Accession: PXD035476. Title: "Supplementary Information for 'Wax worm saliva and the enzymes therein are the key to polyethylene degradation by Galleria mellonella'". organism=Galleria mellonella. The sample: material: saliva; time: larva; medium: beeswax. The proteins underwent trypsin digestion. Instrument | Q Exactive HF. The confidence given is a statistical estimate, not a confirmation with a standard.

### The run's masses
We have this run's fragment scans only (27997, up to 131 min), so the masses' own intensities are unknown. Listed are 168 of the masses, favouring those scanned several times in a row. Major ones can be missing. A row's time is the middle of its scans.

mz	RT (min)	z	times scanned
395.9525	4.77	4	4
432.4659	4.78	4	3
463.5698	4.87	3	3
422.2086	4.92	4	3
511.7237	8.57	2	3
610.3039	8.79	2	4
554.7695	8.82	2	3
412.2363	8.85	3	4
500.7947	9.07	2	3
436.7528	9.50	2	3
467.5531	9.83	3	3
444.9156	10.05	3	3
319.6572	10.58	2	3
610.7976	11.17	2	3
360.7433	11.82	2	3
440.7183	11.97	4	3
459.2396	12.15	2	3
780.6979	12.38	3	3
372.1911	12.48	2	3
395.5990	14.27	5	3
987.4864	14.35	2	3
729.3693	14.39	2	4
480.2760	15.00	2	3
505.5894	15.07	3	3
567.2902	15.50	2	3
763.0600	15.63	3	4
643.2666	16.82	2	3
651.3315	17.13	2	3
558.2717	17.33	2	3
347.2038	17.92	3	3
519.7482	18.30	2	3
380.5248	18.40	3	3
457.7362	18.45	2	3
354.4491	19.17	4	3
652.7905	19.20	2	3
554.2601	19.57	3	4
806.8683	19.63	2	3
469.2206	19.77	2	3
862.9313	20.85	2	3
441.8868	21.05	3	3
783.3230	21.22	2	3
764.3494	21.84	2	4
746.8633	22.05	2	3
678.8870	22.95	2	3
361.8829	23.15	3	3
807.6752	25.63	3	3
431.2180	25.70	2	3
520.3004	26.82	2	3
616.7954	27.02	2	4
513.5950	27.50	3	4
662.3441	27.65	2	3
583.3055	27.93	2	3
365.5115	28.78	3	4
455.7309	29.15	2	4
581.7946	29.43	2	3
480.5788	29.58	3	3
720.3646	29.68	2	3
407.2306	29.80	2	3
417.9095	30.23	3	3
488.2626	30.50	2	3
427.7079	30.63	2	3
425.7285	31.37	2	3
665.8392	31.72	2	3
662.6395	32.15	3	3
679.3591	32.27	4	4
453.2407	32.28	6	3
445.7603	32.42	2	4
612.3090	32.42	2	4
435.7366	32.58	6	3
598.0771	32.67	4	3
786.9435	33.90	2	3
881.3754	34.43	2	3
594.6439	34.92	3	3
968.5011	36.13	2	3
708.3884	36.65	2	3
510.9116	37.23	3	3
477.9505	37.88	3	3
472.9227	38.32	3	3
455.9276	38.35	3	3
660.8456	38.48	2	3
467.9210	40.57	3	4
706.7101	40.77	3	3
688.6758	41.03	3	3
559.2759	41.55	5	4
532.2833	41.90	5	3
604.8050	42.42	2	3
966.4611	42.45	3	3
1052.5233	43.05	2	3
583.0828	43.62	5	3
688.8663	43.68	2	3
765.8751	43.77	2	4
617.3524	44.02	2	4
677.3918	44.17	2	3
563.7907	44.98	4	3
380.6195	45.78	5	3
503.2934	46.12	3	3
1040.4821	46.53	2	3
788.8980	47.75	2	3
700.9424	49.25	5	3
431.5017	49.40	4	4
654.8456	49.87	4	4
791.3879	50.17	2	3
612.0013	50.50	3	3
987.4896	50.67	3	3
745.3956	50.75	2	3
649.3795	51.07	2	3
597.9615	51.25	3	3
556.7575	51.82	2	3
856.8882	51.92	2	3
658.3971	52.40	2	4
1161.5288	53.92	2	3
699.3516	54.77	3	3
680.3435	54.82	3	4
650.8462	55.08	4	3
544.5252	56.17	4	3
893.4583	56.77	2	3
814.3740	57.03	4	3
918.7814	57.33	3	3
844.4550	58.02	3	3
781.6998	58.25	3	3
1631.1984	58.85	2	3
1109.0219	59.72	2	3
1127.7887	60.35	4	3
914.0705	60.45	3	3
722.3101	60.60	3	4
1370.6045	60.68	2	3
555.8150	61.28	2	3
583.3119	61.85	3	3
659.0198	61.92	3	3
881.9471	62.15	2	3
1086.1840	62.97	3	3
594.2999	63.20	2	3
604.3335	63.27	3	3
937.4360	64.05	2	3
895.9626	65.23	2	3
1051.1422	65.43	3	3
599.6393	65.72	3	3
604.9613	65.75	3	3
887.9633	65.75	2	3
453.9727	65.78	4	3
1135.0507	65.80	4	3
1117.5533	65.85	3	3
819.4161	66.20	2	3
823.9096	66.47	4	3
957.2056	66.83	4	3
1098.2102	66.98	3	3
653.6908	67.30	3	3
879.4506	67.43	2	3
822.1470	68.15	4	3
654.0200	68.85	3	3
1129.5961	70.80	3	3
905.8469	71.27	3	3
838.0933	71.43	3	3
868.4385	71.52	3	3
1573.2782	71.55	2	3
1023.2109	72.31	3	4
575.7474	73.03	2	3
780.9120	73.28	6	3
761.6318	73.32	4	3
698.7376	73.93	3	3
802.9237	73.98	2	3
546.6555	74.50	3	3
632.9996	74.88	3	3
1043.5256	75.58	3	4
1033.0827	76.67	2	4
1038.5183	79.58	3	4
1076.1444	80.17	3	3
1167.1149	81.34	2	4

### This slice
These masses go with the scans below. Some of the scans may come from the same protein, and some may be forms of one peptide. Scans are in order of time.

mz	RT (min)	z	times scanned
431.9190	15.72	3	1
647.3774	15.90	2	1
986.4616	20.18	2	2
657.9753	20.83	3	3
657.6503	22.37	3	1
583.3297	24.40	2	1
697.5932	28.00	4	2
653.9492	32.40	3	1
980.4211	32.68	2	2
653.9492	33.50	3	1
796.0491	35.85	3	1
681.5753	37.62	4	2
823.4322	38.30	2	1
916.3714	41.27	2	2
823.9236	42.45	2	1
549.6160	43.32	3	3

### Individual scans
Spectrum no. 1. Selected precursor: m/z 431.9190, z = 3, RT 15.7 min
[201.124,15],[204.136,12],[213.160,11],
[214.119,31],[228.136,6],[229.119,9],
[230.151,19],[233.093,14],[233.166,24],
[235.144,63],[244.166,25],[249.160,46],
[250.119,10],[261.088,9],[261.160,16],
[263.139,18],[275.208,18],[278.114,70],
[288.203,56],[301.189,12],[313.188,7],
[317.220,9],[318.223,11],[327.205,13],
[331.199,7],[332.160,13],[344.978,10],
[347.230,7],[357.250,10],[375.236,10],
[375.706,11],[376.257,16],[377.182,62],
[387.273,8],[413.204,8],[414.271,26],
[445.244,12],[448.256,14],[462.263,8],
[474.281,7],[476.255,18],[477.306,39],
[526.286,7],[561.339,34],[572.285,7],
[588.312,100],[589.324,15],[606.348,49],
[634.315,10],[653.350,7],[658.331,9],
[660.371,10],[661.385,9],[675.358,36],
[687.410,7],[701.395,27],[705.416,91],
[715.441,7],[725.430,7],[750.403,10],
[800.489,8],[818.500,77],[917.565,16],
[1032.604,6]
Ion assignments: y(4)-H2O++ 230.15 | a(2)+ 235.14 | b(2)+ 263.14 | y(2)+ 275.21 | int TTK-H2O 313.19 | int NVI 327.21 | int TTK 331.20 | y(3)+ 376.26 | b(3)+ 377.18 | a(4)+ 448.26 | b(4)+ 476.26 | y(4)+ 477.31 | y(5)+ 606.35 | y(6)-H2O+ 687.41 | y(6)+ 705.42 | y(7)-H2O+ 800.49 | y(7)+ 818.50 | y(8)+ 917.57
Best candidate: VYNVIVETTKK (very high, 99%)

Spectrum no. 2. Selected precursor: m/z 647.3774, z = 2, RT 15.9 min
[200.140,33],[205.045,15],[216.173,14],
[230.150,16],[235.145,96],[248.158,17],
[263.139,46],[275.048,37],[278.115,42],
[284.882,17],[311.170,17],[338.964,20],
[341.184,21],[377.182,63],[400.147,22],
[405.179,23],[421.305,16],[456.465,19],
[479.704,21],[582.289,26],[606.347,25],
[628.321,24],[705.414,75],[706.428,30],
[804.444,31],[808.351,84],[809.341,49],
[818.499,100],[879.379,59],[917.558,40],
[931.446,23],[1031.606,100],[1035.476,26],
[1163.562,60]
The same neutral mass as scan 1, in a different charge state and at about the same time. Recurring here: scan 1's b(2)+, b(3)+, y(5)+, y(6)+ and y(7)+.
Ion assignments: int TK 230.15 | a(2)+ 235.15 | b(2)+ 263.14 | int YN 278.12 | b(3)+ 377.18 | y(5)+ 606.35 | y(6)+ 705.41 | y(7)+ 818.50 | y(9)+ 1031.61
Best candidate: VYNVIVETTKK (very high, 99%)

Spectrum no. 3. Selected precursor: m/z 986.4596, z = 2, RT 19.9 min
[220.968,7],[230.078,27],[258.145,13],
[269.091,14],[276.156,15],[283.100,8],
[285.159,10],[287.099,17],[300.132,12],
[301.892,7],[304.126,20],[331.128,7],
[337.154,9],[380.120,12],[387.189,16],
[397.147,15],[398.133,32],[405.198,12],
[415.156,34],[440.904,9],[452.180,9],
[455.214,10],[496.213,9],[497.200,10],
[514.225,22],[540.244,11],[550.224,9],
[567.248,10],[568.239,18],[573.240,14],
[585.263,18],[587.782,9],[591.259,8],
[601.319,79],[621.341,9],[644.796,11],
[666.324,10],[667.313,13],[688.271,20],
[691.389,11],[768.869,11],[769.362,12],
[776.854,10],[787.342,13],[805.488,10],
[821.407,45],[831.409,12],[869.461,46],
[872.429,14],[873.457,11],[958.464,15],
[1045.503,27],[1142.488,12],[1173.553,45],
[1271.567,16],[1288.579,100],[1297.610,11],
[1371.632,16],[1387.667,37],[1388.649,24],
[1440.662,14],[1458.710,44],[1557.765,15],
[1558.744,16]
Ion assignments: b(2)+ 230.08 | y(2)-H2O+ 258.15 | b(3)-H2O+ 269.09 | y(2)+ 276.16 | int GQV 285.16 | b(3)+ 287.10 | int N[+0.9840]GAS 331.13 | y(3)-H2O+ 387.19 | b(4)-H2O+ 397.15 | b(4)-NH3+ 398.13 | y(3)+ 405.20 | b(4)+ 415.16 | int PVEE 455.21 | b(5)-H2O+ 496.21 | b(5)-NH3+ 497.20 | b(5)+ 514.23 | b(6)-H2O+ 567.25 | b(6)-NH3+ 568.24 | b(6)+ 585.26 | y(5)+ 601.32 | y(12)++ 644.80 | b(7)-H2O+ 666.32 | b(7)-NH3+ 667.31 | y(7)+ 821.41 | y(8)+ 958.46 | y(9)+ 1045.50 | y(11)+ 1173.55 | y(12)-NH3+ 1271.57 | y(12)+ 1288.58 | y(13)+ 1387.67 | y(14)-H2O+ 1440.66 | y(15)+ 1557.77
Best candidate: NN[+0.9840]GQVAVN[+0.9840]GASHGYPVEEK (high, 95%)

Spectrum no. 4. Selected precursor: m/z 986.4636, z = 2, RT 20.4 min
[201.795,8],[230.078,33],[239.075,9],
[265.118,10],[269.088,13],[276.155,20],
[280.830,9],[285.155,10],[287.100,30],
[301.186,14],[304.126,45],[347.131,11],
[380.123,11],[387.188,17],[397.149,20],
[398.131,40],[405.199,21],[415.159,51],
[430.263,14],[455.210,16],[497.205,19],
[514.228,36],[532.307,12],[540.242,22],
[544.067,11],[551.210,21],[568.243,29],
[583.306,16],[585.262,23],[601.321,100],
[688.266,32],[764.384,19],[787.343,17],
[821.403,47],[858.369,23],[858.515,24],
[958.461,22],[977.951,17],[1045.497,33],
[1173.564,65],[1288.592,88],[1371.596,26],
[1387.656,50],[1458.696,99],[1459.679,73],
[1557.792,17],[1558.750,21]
The same precursor as scan 3. Recurring here: that scan's y(3)+, y(5)+, y(7)+, y(8)+, y(9)+, y(11)+, y(12)+ and y(13)+.
Ion assignments: b(2)+ 230.08 | b(3)-H2O+ 269.09 | y(2)+ 276.16 | int GQV 285.16 | b(3)+ 287.10 | y(3)-H2O+ 387.19 | b(4)-H2O+ 397.15 | b(4)-NH3+ 398.13 | y(3)+ 405.20 | b(4)+ 415.16 | b(5)-NH3+ 497.21 | b(5)+ 514.23 | b(6)-NH3+ 568.24 | y(5)-H2O+ 583.31 | b(6)+ 585.26 | y(5)+ 601.32 | y(6)+ 764.38 | y(7)+ 821.40 | y(8)+ 958.46 | parent-NH3++ 977.95 | y(9)+ 1045.50 | y(11)+ 1173.56 | y(12)+ 1288.59 | b(14)+ 1371.60 | y(13)+ 1387.66 | y(14)+ 1458.70
Best candidate: NN[+0.9840]GQVAVN[+0.9840]GASHGYPVEEK (very high, 98%)

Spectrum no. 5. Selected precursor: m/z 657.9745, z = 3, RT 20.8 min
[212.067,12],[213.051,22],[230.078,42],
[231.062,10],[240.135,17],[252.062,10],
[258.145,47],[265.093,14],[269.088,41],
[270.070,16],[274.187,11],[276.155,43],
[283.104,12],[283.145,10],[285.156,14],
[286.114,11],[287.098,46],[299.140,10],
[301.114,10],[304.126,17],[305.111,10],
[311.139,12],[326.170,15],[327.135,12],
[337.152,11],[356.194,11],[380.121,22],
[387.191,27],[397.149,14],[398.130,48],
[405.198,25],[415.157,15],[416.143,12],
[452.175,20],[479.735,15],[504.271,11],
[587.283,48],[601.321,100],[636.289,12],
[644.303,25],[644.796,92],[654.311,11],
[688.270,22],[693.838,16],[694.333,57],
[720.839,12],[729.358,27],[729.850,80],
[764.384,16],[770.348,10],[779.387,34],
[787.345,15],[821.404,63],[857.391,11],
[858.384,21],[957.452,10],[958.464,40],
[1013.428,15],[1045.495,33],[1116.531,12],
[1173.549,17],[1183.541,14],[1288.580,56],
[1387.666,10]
The same neutral mass as scan 3, in a different charge state. Shared peaks include scan 3's y(5)+, y(7)+, y(8)+, y(9)+, y(11)+, y(12)+, y(12)++ and y(13)+.
Ion assignments: b(2)-H2O+ 212.07 | b(2)-NH3+ 213.05 | b(2)+ 230.08 | y(2)-H2O+ 258.15 | b(3)-H2O+ 269.09 | b(3)-NH3+ 270.07 | y(2)+ 276.16 | int GQV 285.16 | b(3)+ 287.10 | int N[+0.9840]GQ 301.11 | int PVE 326.17 | int GQVA 356.19 | y(3)-H2O+ 387.19 | b(4)-H2O+ 397.15 | b(4)-NH3+ 398.13 | y(3)+ 405.20 | b(4)+ 415.16 | y(8)++ 479.74 | y(4)+ 504.27 | y(11)++ 587.28 | y(5)+ 601.32 | y(12)-NH3++ 636.29 | y(12)++ 644.80 | y(13)++ 694.33 | y(14)-H2O++ 720.84 | y(14)++ 729.85 | y(6)+ 764.38 | y(15)++ 779.39 | y(7)+ 821.40 | y(8)+ 958.46 | y(9)+ 1045.50 | y(10)+ 1116.53 | y(11)+ 1173.55 | y(12)+ 1288.58 | y(13)+ 1387.67
Best candidate: NN[+0.9840]GQVAVN[+0.9840]GASHGYPVEEK (moderate, 80%) / N[+0.9840]NGQVAVN[+0.9840]GASHGYPVEEK (very low, 15%)
The site of the modification is ambiguous.

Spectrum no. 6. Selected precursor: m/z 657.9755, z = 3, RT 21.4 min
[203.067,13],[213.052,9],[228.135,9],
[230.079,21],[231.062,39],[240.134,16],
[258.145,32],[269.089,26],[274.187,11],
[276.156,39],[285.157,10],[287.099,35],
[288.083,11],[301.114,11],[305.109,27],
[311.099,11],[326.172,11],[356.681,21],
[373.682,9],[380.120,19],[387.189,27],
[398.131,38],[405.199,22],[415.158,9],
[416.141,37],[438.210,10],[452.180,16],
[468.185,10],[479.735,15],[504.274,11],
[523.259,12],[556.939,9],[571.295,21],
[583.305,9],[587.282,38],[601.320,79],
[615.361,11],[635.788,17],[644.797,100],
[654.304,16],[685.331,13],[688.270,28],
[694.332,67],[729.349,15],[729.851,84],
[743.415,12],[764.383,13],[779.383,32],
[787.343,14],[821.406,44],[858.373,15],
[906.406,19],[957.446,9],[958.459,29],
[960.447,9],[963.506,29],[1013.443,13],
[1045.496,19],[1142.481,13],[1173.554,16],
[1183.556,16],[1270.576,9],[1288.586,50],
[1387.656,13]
The same neutral mass as scan 3, at another charge. Shared peaks include that scan's y(5)+, y(7)+, y(8)+, y(9)+, y(11)+, y(12)+, y(12)++ and y(13)+.
Ion assignments: b(2)-NH3+ 213.05 | int QV 228.14 | b(2)+ 230.08 | y(2)-H2O+ 258.15 | b(3)-H2O+ 269.09 | y(2)+ 276.16 | int GQV 285.16 | b(3)+ 287.10 | int N[+0.9840]GQ 301.11 | int PVE 326.17 | y(3)-H2O+ 387.19 | b(4)-NH3+ 398.13 | y(3)+ 405.20 | b(4)+ 415.16 | y(8)++ 479.74 | y(4)+ 504.27 | y(9)++ 523.26 | y(5)-H2O+ 583.31 | y(11)++ 587.28 | y(5)+ 601.32 | y(12)-H2O++ 635.79 | y(12)++ 644.80 | y(13)-H2O++ 685.33 | y(13)++ 694.33 | y(14)++ 729.85 | y(6)+ 764.38 | y(15)++ 779.38 | y(7)+ 821.41 | y(8)+ 958.46 | y(9)+ 1045.50 | y(11)+ 1173.55 | y(12)-H2O+ 1270.58 | y(12)+ 1288.59 | y(13)+ 1387.66
Best candidate: NN[+0.9840]GQVAVN[+0.9840]GASHGYPVEEK (high, 90%) / N[+0.9840]NGQVAVN[+0.9840]GASHGYPVEEK (very low, 5%)
The site of the modification is ambiguous.

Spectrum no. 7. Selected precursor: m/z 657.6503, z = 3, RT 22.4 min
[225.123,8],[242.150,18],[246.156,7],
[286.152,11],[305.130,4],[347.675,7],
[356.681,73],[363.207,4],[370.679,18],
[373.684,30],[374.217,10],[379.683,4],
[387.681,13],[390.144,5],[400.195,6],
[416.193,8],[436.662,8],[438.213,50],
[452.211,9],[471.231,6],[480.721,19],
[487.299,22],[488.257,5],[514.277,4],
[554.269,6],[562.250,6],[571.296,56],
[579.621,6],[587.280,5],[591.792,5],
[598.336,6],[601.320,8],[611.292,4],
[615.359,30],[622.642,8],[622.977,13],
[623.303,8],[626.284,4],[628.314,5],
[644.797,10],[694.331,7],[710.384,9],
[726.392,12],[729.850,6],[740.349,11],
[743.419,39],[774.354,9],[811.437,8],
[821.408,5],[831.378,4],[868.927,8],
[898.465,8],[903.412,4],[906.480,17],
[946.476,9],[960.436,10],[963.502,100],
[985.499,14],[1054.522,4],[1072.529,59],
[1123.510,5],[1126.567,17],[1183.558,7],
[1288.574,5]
Relative to scan 3, the neutral mass is about 0.98 Da lighter. Recurring here: scan 3's y(5)+, y(7)+, y(12)+ and y(12)++.
Ion assignments: y(11)++ 587.28 | y(5)+ 601.32 | y(12)++ 644.80 | y(13)++ 694.33 | y(14)++ 729.85 | y(7)+ 821.41 | y(12)+ 1288.57
Best candidate: NNGQVAVN[+0.9840]GASHGYPVEEK (low, 60%) / something unlisted (low, 40%)

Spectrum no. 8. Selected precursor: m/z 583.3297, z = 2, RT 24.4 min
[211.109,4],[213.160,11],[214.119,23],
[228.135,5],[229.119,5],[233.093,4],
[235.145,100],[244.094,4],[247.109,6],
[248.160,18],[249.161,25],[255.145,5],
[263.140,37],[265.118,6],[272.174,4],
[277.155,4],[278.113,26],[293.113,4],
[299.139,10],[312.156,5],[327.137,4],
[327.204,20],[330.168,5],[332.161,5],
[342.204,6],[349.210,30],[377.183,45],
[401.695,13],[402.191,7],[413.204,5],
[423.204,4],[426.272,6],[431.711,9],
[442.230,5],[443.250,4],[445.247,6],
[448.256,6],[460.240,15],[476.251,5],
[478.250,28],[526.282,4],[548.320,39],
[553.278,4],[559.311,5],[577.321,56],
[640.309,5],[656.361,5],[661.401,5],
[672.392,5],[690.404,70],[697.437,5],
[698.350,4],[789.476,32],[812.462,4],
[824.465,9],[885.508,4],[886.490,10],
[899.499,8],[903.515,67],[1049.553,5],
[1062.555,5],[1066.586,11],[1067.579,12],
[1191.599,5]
Relative to scan 1, the neutral mass is about 128.09 Da lighter. The peaks in common include that scan's b(2)+, b(3)+ and b(4)+. Shifted by that mass: that scan's y(3)+ to 248.16 (y(2)+ here), y(4)+ to 349.21 (y(3)+ here), y(5)+ to 478.25 (y(4)+ here), y(6)+ to 577.32 (y(5)+ here), y(7)+ to 690.40 (y(6)+ here).
Ion assignments: int VE-H2O 211.11 | int VI 213.16 | int NV 214.12 | int VE 229.12 | a(2)+ 235.15 | y(2)+ 248.16 | b(2)+ 263.14 | int YN 278.11 | int VET-H2O 312.16 | int NVI 327.20 | int VET 330.17 | int IVE 342.20 | y(3)+ 349.21 | b(3)+ 377.18 | int NVIV 426.27 | int IVET 443.25 | a(4)+ 448.26 | y(4)-H2O+ 460.24 | b(4)+ 476.25 | y(4)+ 478.25 | y(5)-H2O+ 559.31 | y(5)+ 577.32 | y(6)-H2O+ 672.39 | y(6)+ 690.40 | y(7)+ 789.48 | y(8)-H2O+ 885.51 | y(8)-NH3+ 886.49 | y(8)+ 903.52 | y(9)-NH3+ 1049.55 | y(9)+ 1066.59
Best candidate: VYNVIVETTK (very high, 99%)

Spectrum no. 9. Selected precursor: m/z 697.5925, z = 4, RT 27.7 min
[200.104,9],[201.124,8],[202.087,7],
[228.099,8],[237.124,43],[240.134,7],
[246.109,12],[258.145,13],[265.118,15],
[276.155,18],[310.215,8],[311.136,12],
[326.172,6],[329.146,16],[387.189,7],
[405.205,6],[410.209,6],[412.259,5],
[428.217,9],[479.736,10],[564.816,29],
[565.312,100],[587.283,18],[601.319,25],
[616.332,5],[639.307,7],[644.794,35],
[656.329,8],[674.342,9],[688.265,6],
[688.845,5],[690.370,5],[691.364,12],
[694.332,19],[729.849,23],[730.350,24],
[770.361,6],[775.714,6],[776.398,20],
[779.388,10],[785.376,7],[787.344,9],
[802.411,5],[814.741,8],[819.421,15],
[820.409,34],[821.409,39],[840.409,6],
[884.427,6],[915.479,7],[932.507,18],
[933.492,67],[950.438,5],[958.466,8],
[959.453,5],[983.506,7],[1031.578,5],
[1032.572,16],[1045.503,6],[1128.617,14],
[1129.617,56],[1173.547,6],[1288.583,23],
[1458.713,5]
Compared with scan 4, the neutral mass is about 815.43 Da heavier. Shared peaks include scan 4's y(2)+, y(3)+, y(5)+, y(7)+, y(8)+, y(11)+, y(12)+ and y(14)+. Moved by the same mass: scan 4's b(2)+ to 1045.50 (b(10)+ here).
Ion assignments: b(3)-H2O+ 228.10 | b(3)+ 246.11 | y(2)-H2O+ 258.15 | y(2)+ 276.16 | int PVE 326.17 | b(4)-H2O+ 329.15 | y(3)-H2O+ 387.19 | y(3)+ 405.21 | b(5)-H2O+ 428.22 | y(8)++ 479.74 | y(11)++ 587.28 | y(5)+ 601.32 | y(12)++ 644.79 | b(20)+++ 656.33 | y(13)++ 694.33 | y(14)++ 729.85 | y(14)++ isotope 730.35 | y(15)++ 779.39 | y(7)+ 821.41 | y(8)+ 958.47 | b(10)+ 1045.50 | y(11)+ 1173.55 | y(12)+ 1288.58 | y(14)+ 1458.71
Best candidate: SGTTVELKNN[+0.9840]GQVAVN[+0.9840]GASHGYPVEEK (moderate, 70%) / SGTTVELKN[+0.9840]NGQVAVN[+0.9840]GASHGYPVEEK (very low, 15%) / something unlisted (very low, 15%)
The site of the modification is ambiguous.

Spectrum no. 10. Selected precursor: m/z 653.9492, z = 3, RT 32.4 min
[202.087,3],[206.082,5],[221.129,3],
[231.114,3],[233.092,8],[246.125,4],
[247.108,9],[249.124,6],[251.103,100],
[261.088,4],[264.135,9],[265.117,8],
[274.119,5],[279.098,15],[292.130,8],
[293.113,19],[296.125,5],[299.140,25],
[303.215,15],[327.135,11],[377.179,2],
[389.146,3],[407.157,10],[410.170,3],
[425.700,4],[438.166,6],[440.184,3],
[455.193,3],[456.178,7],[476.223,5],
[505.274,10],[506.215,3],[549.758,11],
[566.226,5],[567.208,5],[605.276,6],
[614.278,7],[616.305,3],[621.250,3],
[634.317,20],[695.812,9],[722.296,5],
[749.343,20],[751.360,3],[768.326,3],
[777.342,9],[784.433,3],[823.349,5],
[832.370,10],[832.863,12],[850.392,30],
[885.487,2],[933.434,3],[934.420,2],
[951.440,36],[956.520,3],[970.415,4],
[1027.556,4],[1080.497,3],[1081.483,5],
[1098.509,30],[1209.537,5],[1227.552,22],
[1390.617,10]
Ion assignments: int FT-CO 221.13 | int FT-H2O 231.11 | int FT 249.12 | a(2)+ 251.10 | b(2)-H2O+ 261.09 | int YQ-CO 264.14 | int YE-CO 265.12 | b(2)+ 279.10 | int YQ 292.13 | int YE 293.11 | int YY-CO 299.14 | y(2)+ 303.22 | int YY 327.14 | b(3)-H2O+ 389.15 | b(3)+ 407.16 | y(7)++ 425.70 | int YYE-H2O 438.17 | int YEF 440.18 | int YQY 455.19 | int YYE 456.18 | y(8)++ 476.22 | y(4)+ 505.27 | y(9)++ 549.76 | y(10)-H2O++ 605.28 | y(10)++ 614.28 | y(5)-H2O+ 616.31 | y(5)+ 634.32 | y(11)++ 695.81 | y(6)+ 749.34 | y(12)++ 777.34 | y(13)-NH3++ 832.86 | y(7)+ 850.39 | y(8)-H2O+ 933.43 | y(8)-NH3+ 934.42 | y(8)+ 951.44 | y(9)-H2O+ 1080.50 | y(9)-NH3+ 1081.48 | y(9)+ 1098.51 | y(10)-H2O+ 1209.54 | y(10)+ 1227.55 | y(11)+ 1390.62
Best candidate: DYQYYEFTTDESDRK (very high, 99%)

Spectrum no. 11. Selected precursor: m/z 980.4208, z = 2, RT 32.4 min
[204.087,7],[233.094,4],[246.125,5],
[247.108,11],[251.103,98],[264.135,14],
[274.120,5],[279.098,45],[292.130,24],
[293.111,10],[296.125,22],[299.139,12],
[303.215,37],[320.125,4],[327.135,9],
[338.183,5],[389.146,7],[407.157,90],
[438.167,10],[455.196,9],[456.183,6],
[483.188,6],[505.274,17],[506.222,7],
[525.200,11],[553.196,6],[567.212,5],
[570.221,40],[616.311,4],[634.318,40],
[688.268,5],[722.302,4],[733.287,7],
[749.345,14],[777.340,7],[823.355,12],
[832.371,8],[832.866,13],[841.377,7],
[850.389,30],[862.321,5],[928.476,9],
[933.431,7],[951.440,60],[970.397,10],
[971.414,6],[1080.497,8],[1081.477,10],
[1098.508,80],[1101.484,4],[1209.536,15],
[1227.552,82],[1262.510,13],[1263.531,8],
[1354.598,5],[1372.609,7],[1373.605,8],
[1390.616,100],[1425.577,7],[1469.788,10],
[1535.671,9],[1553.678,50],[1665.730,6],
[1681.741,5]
The same neutral mass as scan 10, at another charge and at about the same time. Recurring here: scan 10's y(5)+, y(6)+, y(7)+, y(8)+, y(9)+, y(10)+, y(11)+ and y(12)++.
Ion assignments: a(2)+ 251.10 | int YQ-CO 264.14 | b(2)+ 279.10 | int YQ 292.13 | int YY-CO 299.14 | y(2)+ 303.22 | int YY 327.14 | b(3)-H2O+ 389.15 | b(3)+ 407.16 | int YQY 455.20 | y(4)+ 505.27 | b(4)-NH3+ 553.20 | b(4)+ 570.22 | y(5)-H2O+ 616.31 | y(5)+ 634.32 | b(5)+ 733.29 | y(6)+ 749.35 | y(12)++ 777.34 | y(13)-NH3++ 832.87 | y(13)++ 841.38 | y(7)+ 850.39 | b(6)+ 862.32 | y(8)-H2O+ 933.43 | y(8)+ 951.44 | parent-H2O++ 971.41 | y(9)-H2O+ 1080.50 | y(9)-NH3+ 1081.48 | y(9)+ 1098.51 | y(10)-H2O+ 1209.54 | y(10)+ 1227.55 | y(11)-H2O+ 1372.61 | y(11)-H2O+ isotope 1373.61 | y(11)+ 1390.62 | y(12)-H2O+ 1535.67 | y(12)+ 1553.68 | y(13)+ 1681.74
Best candidate: DYQYYEFTTDESDRK (very high, 99%)

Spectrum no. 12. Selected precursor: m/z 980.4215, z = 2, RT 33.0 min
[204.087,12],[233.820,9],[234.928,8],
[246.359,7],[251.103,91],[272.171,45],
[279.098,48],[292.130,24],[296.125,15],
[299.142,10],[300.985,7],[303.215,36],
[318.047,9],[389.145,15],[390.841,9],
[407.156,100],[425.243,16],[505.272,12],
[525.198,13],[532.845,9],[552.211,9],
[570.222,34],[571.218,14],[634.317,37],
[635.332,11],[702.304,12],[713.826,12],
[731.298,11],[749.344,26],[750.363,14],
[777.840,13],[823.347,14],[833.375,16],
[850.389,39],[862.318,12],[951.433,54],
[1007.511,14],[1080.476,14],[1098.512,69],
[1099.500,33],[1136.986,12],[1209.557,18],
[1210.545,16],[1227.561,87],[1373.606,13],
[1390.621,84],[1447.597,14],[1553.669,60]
Same precursor as scan 11. Recurring here: scan 11's y(5)+, y(6)+, y(7)+, y(8)+, y(9)+, y(10)+, y(11)+ and y(12)+.
Ion assignments: a(2)+ 251.10 | b(2)+ 279.10 | int YQ 292.13 | y(2)+ 303.22 | b(3)-H2O+ 389.15 | b(3)+ 407.16 | y(4)+ 505.27 | b(4)-H2O+ 552.21 | b(4)+ 570.22 | y(5)+ 634.32 | y(6)+ 749.34 | y(7)-NH3+ 833.38 | y(7)+ 850.39 | b(6)+ 862.32 | y(8)+ 951.43 | y(9)-H2O+ 1080.48 | y(9)+ 1098.51 | y(10)-H2O+ 1209.56 | y(10)-NH3+ 1210.55 | y(10)+ 1227.56 | y(11)-NH3+ 1373.61 | y(11)+ 1390.62 | y(12)+ 1553.67
Best candidate: DYQYYEFTTDESDRK (very high, 99%)

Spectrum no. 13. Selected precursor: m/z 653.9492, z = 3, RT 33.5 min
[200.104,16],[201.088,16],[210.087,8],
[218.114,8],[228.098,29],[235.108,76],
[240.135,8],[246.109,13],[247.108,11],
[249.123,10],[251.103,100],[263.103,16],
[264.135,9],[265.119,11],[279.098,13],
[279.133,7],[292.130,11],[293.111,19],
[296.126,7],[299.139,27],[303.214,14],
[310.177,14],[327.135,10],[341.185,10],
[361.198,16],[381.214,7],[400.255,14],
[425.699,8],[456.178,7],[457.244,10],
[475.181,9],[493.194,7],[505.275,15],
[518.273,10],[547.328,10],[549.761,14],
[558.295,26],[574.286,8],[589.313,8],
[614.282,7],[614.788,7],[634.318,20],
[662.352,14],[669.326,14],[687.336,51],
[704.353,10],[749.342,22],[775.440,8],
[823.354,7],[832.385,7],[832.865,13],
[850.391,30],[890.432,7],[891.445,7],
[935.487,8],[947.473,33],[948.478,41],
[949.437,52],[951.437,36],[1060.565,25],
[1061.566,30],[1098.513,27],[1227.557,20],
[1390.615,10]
Same precursor as scan 10. Recurring here: scan 10's y(7)+, y(7)++, y(8)+, y(9)+, y(9)++, y(10)+, y(10)++ and y(11)+.
Ion assignments: a(2)+ 251.10 | b(2)+ 279.10 | y(2)+ 303.21 | y(7)++ 425.70 | int YYE 456.18 | y(4)+ 505.28 | y(9)++ 549.76 | y(10)++ 614.28 | y(10)++ isotope 614.79 | y(5)+ 634.32 | y(6)+ 749.34 | y(7)-H2O+ 832.39 | y(13)-NH3++ 832.87 | y(7)+ 850.39 | y(8)+ 951.44 | y(9)+ 1098.51 | y(10)+ 1227.56 | y(11)+ 1390.62
Best candidate: DYQYYEFTTDESDRK (very high, 99%)

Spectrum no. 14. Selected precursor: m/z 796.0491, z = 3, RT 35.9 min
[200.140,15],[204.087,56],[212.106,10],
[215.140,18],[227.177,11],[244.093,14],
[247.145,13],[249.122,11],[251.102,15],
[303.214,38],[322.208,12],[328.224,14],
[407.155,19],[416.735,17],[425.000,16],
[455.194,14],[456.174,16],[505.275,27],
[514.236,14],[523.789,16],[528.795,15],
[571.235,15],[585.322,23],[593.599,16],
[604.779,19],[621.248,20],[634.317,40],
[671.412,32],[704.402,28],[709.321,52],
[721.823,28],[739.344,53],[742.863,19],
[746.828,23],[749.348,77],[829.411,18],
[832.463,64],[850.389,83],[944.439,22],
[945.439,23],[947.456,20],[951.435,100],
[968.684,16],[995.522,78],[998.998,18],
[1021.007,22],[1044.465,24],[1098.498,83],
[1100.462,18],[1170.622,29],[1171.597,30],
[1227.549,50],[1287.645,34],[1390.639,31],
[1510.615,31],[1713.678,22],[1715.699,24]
Ion assignments: int LI 227.18 | int FT 249.12 | y(2)+ 303.21 | int DYQ 407.16 | b(7)++ 416.74 | int YQY 455.19 | y(4)+ 505.28 | y(5)+ 634.32 | b(6)+ 704.40 | y(6)+ 749.35 | b(7)+ 832.46 | y(7)+ 850.39 | y(8)+ 951.44 | b(8)+ 995.52 | y(16)++ 1044.47 | y(9)+ 1098.50 | y(10)+ 1227.55 | b(10)+ 1287.65 | y(11)+ 1390.64
Best candidate: ALIKDYQYYEFTTDESDRK selected as M+1 (very high, 99%)

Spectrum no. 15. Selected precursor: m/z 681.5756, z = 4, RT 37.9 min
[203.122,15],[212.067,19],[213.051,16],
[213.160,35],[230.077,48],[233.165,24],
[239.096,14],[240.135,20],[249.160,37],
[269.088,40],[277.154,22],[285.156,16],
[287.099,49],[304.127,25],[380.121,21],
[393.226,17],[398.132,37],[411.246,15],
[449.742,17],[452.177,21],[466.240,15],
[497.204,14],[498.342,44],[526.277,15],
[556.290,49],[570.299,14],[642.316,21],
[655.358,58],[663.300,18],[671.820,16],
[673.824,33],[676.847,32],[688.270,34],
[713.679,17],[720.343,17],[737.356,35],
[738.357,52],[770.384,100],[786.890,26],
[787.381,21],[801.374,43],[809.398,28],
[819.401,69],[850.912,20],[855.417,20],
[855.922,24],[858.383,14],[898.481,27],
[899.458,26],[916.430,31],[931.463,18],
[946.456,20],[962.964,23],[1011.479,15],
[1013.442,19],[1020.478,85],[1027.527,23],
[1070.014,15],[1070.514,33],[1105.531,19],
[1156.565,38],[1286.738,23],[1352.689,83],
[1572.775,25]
Compared with scan 4, the neutral mass is about 751.36 Da heavier. Shared peaks include scan 4's b(2)+ and b(3)+. Shifted by that mass: scan 4's y(2)+ to 1027.53 (y(8)+ here), y(3)+ to 1156.57 (y(9)+ here), y(5)+ to 1352.69 (y(11)+ here), y(7)+ to 1572.78 (y(13)+ here).
Ion assignments: b(2)-H2O+ 212.07 | b(2)-NH3+ 213.05 | b(2)+ 230.08 | b(3)-H2O+ 269.09 | int GQV 285.16 | b(3)+ 287.10 | y(3)+ 393.23 | b(4)-NH3+ 398.13 | y(7)++ 449.74 | b(5)-NH3+ 497.20 | y(4)+ 556.29 | y(17)+++ 642.32 | y(5)+ 655.36 | y(11)++ 676.85 | y(19)+++ 713.68 | y(20)+++ 737.36 | y(6)+ 770.38 | y(13)++ 786.89 | b(23)+++ 801.37 | y(14)++ 855.42 | y(14)++ isotope 855.92 | y(7)+ 898.48 | y(17)++ 962.96 | y(18)-H2O++ 1011.48 | y(18)++ 1020.48 | y(8)+ 1027.53 | y(19)++ 1070.01 | y(19)++ isotope 1070.51 | y(20)++ 1105.53 | y(9)+ 1156.57 | y(11)+ 1352.69 | y(13)+ 1572.78
Best candidate: NN[+0.9840]GQVAVN[+0.9840]GASHGYPVEEKDVYAFR (high, 95%)

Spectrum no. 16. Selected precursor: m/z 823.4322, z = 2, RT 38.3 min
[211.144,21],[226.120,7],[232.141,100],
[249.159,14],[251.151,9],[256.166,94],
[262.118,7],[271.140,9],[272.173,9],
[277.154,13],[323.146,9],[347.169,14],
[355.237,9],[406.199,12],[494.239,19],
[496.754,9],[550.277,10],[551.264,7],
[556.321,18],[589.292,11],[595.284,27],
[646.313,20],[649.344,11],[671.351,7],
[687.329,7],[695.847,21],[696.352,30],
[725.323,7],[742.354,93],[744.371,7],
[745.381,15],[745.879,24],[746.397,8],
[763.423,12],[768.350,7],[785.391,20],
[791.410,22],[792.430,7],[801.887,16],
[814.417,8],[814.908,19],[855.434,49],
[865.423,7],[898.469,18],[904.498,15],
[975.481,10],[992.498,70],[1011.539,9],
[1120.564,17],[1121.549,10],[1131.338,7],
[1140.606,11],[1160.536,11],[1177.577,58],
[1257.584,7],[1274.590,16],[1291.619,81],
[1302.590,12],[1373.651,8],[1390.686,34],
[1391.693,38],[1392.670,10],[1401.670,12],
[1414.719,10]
Ion assignments: y(2)+ 232.14 | int HI 251.15 | b(3)+ 256.17 | int VNG 271.14 | int GQH 323.15 | y(3)+ 347.17 | b(4)+ 355.24 | y(4)+ 494.24 | y(8)++ 496.75 | y(10)++ 589.29 | y(5)+ 595.28 | y(11)++ 646.31 | y(12)-NH3++ 687.33 | y(12)++ 695.85 | y(12)++ isotope 696.35 | y(6)-NH3+ 725.32 | y(6)+ 742.35 | y(13)++ 745.38 | y(13)++ isotope 745.88 | a(8)+ 763.42 | b(8)+ 791.41 | parent-H2O++ 814.42 | parent-NH3++ 814.91 | y(7)+ 855.43 | b(9)+ 904.50 | y(8)-NH3+ 975.48 | y(8)+ 992.50 | y(9)+ 1120.56 | y(10)-NH3+ 1160.54 | y(10)+ 1177.58 | y(11)-NH3+ 1274.59 | y(11)+ 1291.62 | y(12)-NH3+ 1373.65 | y(12)+ 1390.69 | y(12)+ isotope 1391.69 | b(13)+ 1414.72
Best candidate: GVVVNGQHIFTFDGR (very high, 99%)

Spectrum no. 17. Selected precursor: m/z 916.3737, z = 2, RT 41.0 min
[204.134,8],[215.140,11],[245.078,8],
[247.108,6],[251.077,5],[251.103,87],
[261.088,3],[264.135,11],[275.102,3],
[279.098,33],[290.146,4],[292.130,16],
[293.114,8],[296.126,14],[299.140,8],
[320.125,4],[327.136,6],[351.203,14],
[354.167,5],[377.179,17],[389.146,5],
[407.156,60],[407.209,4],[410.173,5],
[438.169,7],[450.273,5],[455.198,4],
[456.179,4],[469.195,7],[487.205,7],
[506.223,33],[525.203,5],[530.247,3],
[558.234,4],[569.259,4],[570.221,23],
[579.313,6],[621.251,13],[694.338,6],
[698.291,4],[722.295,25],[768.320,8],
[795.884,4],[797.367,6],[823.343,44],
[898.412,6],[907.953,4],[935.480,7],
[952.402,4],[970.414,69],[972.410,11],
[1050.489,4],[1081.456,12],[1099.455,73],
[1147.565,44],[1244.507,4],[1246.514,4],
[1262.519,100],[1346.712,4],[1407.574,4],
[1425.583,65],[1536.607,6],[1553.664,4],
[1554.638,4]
Against scan 10, the neutral mass is about 128.09 Da lighter. The peaks in common include that scan's b(2)+ and b(3)+. Moved by the same mass: that scan's y(4)+ to 377.18 (y(3)+ here), y(5)+ to 506.22 (y(4)+ here), y(6)+ to 621.25 (y(5)+ here), y(7)+ to 722.30 (y(6)+ here), y(8)+ to 823.34 (y(7)+ here).
Ion assignments: int DE 245.08 | a(2)+ 251.10 | b(2)-H2O+ 261.09 | int YQ-CO 264.14 | int YE-H2O 275.10 | b(2)+ 279.10 | y(2)+ 290.15 | int YQ 292.13 | int YE 293.11 | int YY-CO 299.14 | int YY 327.14 | y(3)+ 377.18 | b(3)-H2O+ 389.15 | b(3)+ 407.16 | int YYE-H2O 438.17 | int YYE 456.18 | y(4)+ 506.22 | b(4)+ 570.22 | y(5)+ 621.25 | y(6)+ 722.30 | y(12)-H2O++ 768.32 | y(7)+ 823.34 | y(8)-H2O+ 952.40 | y(8)+ 970.41 | y(9)+ 1099.46 | y(10)-H2O+ 1244.51 | y(10)+ 1262.52 | y(11)-H2O+ 1407.57 | y(11)+ 1425.58 | y(12)-NH3+ 1536.61
Best candidate: DYQYYEFTTDESDR (very high, 99%)

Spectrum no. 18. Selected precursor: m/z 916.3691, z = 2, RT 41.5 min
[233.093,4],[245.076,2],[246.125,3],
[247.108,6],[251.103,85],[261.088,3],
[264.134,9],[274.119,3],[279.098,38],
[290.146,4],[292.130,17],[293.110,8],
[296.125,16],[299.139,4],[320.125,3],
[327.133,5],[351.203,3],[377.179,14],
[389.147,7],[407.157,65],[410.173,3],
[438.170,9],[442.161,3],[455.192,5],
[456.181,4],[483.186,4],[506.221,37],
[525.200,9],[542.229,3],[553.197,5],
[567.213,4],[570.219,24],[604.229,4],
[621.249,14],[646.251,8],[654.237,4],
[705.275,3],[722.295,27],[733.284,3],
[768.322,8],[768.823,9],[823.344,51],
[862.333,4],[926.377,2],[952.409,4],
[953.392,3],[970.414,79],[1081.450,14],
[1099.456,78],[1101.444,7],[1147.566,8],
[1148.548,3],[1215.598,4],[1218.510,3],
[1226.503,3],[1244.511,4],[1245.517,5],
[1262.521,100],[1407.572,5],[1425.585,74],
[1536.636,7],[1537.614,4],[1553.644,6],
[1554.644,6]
Same precursor as scan 17. Shared peaks include that scan's y(4)+, y(5)+, y(6)+, y(7)+, y(8)+, y(9)+, y(10)+ and y(11)+.
Ion assignments: int DE 245.08 | a(2)+ 251.10 | b(2)-H2O+ 261.09 | int YQ-CO 264.13 | b(2)+ 279.10 | y(2)+ 290.15 | int YQ 292.13 | int YY-CO 299.14 | int YY 327.13 | y(3)+ 377.18 | b(3)-H2O+ 389.15 | b(3)+ 407.16 | int YYE-H2O 438.17 | int YQY 455.19 | int YYE 456.18 | y(4)+ 506.22 | a(4)+ 542.23 | b(4)-NH3+ 553.20 | b(4)+ 570.22 | y(5)+ 621.25 | y(6)-NH3+ 705.28 | y(6)+ 722.30 | b(5)+ 733.28 | y(12)-H2O++ 768.32 | y(12)-H2O++ isotope 768.82 | y(7)+ 823.34 | b(6)+ 862.33 | y(8)-H2O+ 952.41 | y(8)-NH3+ 953.39 | y(8)+ 970.41 | y(9)-H2O+ 1081.45 | y(9)+ 1099.46 | y(10)-H2O+ 1244.51 | y(10)-H2O+ isotope 1245.52 | y(10)+ 1262.52 | y(11)-H2O+ 1407.57 | y(11)+ 1425.59 | y(12)+ 1553.64 | y(12)+ isotope 1554.64
Best candidate: DYQYYEFTTDESDR (very high, 99%)

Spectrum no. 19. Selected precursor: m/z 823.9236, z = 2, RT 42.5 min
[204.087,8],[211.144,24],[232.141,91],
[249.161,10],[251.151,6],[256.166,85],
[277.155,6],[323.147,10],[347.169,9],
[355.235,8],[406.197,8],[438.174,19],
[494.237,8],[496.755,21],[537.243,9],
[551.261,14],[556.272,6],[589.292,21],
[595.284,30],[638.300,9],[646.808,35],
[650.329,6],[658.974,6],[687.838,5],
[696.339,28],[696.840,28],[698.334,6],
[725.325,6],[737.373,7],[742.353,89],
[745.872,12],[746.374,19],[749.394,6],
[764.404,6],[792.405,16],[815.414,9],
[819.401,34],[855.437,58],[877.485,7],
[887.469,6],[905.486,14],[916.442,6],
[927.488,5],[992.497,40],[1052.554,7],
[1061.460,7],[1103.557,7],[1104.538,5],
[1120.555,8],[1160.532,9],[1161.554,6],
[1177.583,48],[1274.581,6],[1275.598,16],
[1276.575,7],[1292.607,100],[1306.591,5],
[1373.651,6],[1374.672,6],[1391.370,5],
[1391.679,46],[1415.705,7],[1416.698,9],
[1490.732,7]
Relative to scan 16, the neutral mass is about 0.98 Da heavier. The peaks in common include that scan's y(5)+, y(6)+, y(7)+, y(8)+, y(8)++, y(9)+, y(10)+ and y(10)++. Moved by the same mass, divided by the ion's charge: that scan's b(8)+ to 792.41, b(9)+ to 905.49, b(13)+ to 1415.71, y(11)+ to 1292.61, y(11)++ to 646.81.
Ion assignments: y(2)+ 232.14 | int HI 251.15 | b(3)+ 256.17 | int GQH 323.15 | y(3)+ 347.17 | b(4)+ 355.24 | int N[+0.9840]GQH 438.17 | y(4)+ 494.24 | y(8)++ 496.76 | y(10)++ 589.29 | y(5)+ 595.28 | y(11)-NH3++ 638.30 | y(11)++ 646.81 | y(12)++ 696.34 | y(12)++ isotope 696.84 | y(6)-NH3+ 725.33 | y(6)+ 742.35 | y(13)++ 745.87 | y(13)++ isotope 746.37 | a(8)+ 764.40 | b(8)+ 792.41 | parent-NH3++ 815.41 | y(7)+ 855.44 | a(9)+ 877.49 | b(9)-H2O+ 887.47 | b(9)+ 905.49 | y(8)+ 992.50 | b(10)+ 1052.55 | y(9)+ 1120.56 | y(10)+ 1177.58 | y(11)-H2O+ 1274.58 | y(11)+ 1292.61 | y(12)-H2O+ 1373.65 | y(12)+ 1391.68 | b(13)+ 1415.71 | b(13)+ isotope 1416.70 | y(13)+ 1490.73
Best candidate: GVVVN[+0.9840]GQHIFTFDGR (very high, 99%)

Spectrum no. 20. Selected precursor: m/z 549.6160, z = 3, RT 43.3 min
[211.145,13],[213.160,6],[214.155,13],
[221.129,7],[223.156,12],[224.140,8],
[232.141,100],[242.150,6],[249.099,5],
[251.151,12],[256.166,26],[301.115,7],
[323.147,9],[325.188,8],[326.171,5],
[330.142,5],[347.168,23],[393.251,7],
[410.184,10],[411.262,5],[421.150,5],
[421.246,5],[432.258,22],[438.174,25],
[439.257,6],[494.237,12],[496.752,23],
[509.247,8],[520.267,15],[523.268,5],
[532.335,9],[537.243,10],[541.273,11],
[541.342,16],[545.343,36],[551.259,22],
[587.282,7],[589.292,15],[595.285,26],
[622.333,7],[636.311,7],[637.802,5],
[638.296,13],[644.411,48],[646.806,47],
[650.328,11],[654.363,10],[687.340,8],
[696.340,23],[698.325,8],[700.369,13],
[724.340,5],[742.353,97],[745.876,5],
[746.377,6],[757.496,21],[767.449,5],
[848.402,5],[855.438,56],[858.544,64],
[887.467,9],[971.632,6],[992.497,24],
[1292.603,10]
Same neutral mass as scan 19, in a different charge state. The peaks in common include scan 19's y(7)+, y(8)+, y(8)++, y(10)++, y(11)+, y(11)++, y(12)++ and y(13)++.
Ion assignments: int HI-CO 223.16 | y(2)+ 232.14 | int HI 251.15 | b(3)+ 256.17 | int N[+0.9840]GQ 301.12 | int GQH 323.15 | y(3)-NH3+ 330.14 | y(3)+ 347.17 | int N[+0.9840]GQH 438.17 | y(4)+ 494.24 | y(8)++ 496.75 | y(10)++ 589.29 | y(5)+ 595.29 | y(11)-H2O++ 637.80 | y(11)-NH3++ 638.30 | y(11)++ 646.81 | y(12)-H2O++ 687.34 | y(12)++ 696.34 | y(6)-H2O+ 724.34 | y(6)+ 742.35 | y(13)++ 745.88 | y(13)++ isotope 746.38 | y(7)+ 855.44 | b(9)-H2O+ 887.47 | y(8)+ 992.50 | y(11)+ 1292.60
Best candidate: GVVVN[+0.9840]GQHIFTFDGR (very high, 99%)

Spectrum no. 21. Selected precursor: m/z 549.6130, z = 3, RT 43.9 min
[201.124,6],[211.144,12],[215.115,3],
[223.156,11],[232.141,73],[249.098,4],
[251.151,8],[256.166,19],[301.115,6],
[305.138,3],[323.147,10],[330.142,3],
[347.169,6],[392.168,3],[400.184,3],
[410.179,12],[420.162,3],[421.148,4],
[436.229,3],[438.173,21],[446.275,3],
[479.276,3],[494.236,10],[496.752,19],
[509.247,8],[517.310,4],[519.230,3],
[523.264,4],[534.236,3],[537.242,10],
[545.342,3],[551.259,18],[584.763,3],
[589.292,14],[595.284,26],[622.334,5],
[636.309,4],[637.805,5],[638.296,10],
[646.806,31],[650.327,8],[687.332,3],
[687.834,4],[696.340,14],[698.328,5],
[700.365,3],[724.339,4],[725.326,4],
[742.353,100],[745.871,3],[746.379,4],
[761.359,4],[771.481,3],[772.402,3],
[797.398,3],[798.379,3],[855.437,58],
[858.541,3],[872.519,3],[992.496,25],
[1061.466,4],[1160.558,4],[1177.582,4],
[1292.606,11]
Same precursor as scan 20. Recurring here: that scan's y(7)+, y(8)+, y(8)++, y(10)++, y(11)+, y(11)++, y(12)++ and y(13)++.
Ion assignments: y(2)-NH3+ 215.12 | int HI-CO 223.16 | y(2)+ 232.14 | int HI 251.15 | b(3)+ 256.17 | int N[+0.9840]GQ 301.12 | int GQH 323.15 | y(3)-NH3+ 330.14 | y(3)+ 347.17 | int VN[+0.9840]GQ 400.18 | int GQHI 436.23 | int N[+0.9840]GQH 438.17 | y(4)+ 494.24 | y(8)++ 496.75 | y(10)++ 589.29 | y(5)+ 595.28 | y(11)-H2O++ 637.81 | y(11)-NH3++ 638.30 | y(11)++ 646.81 | y(12)-H2O++ 687.33 | y(12)-H2O++ isotope 687.83 | y(12)++ 696.34 | y(6)-H2O+ 724.34 | y(6)-NH3+ 725.33 | y(6)+ 742.35 | y(13)++ 745.87 | y(13)++ isotope 746.38 | y(7)+ 855.44 | y(8)+ 992.50 | y(10)-NH3+ 1160.56 | y(10)+ 1177.58 | y(11)+ 1292.61
Best candidate: GVVVN[+0.9840]GQHIFTFDGR (high, 90%)

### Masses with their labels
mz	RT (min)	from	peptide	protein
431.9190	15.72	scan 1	VYNVIVETTKK	Apolipophorin (Q68YP1)
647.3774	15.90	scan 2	VYNVIVETTKK	Apolipophorin (Q68YP1)
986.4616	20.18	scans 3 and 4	NN[+0.9840]GQVAVN[+0.9840]GASHGYPVEEK	Apolipophorin (Q68YP1)
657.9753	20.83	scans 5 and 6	NN[+0.9840]GQVAVN[+0.9840]GASHGYPVEEK (site uncertain)	Apolipophorin (Q68YP1)
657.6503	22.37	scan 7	NNGQVAVN[+0.9840]GASHGYPVEEK (uncertain)	Apolipophorin (Q68YP1), if the peptide is right
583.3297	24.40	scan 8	VYNVIVETTK	Apolipophorin (Q68YP1)
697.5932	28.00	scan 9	SGTTVELKNN[+0.9840]GQVAVN[+0.9840]GASHGYPVEEK (site uncertain)	Apolipophorin (Q68YP1)
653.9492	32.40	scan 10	DYQYYEFTTDESDRK	Apolipophorin (Q68YP1)
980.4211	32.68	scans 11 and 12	DYQYYEFTTDESDRK	Apolipophorin (Q68YP1)
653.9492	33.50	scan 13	DYQYYEFTTDESDRK	Apolipophorin (Q68YP1)
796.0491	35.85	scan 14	ALIKDYQYYEFTTDESDRK selected as M+1	Apolipophorin (Q68YP1)
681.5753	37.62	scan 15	NN[+0.9840]GQVAVN[+0.9840]GASHGYPVEEKDVYAFR	Apolipophorin (Q68YP1)
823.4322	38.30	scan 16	GVVVNGQHIFTFDGR	Apolipophorin (Q68YP1)
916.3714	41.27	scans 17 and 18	DYQYYEFTTDESDR	Apolipophorin (Q68YP1)
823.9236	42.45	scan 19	GVVVN[+0.9840]GQHIFTFDGR	Apolipophorin (Q68YP1)
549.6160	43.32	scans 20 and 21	GVVVN[+0.9840]GQHIFTFDGR	Apolipophorin (Q68YP1)

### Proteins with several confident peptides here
- Scans 1, 2, 3, 4, 5, 6, 8, 9, 10, 11, 12, 13, 14, 15, 16, 17, 18, 19, 20 and 21: 9 peptides of Apolipophorin (Q68YP1). These scans cover residues 523-541, 687-697, 954-968 and 1009-1041 of its 1515 residues. Scan 7 may belong here too.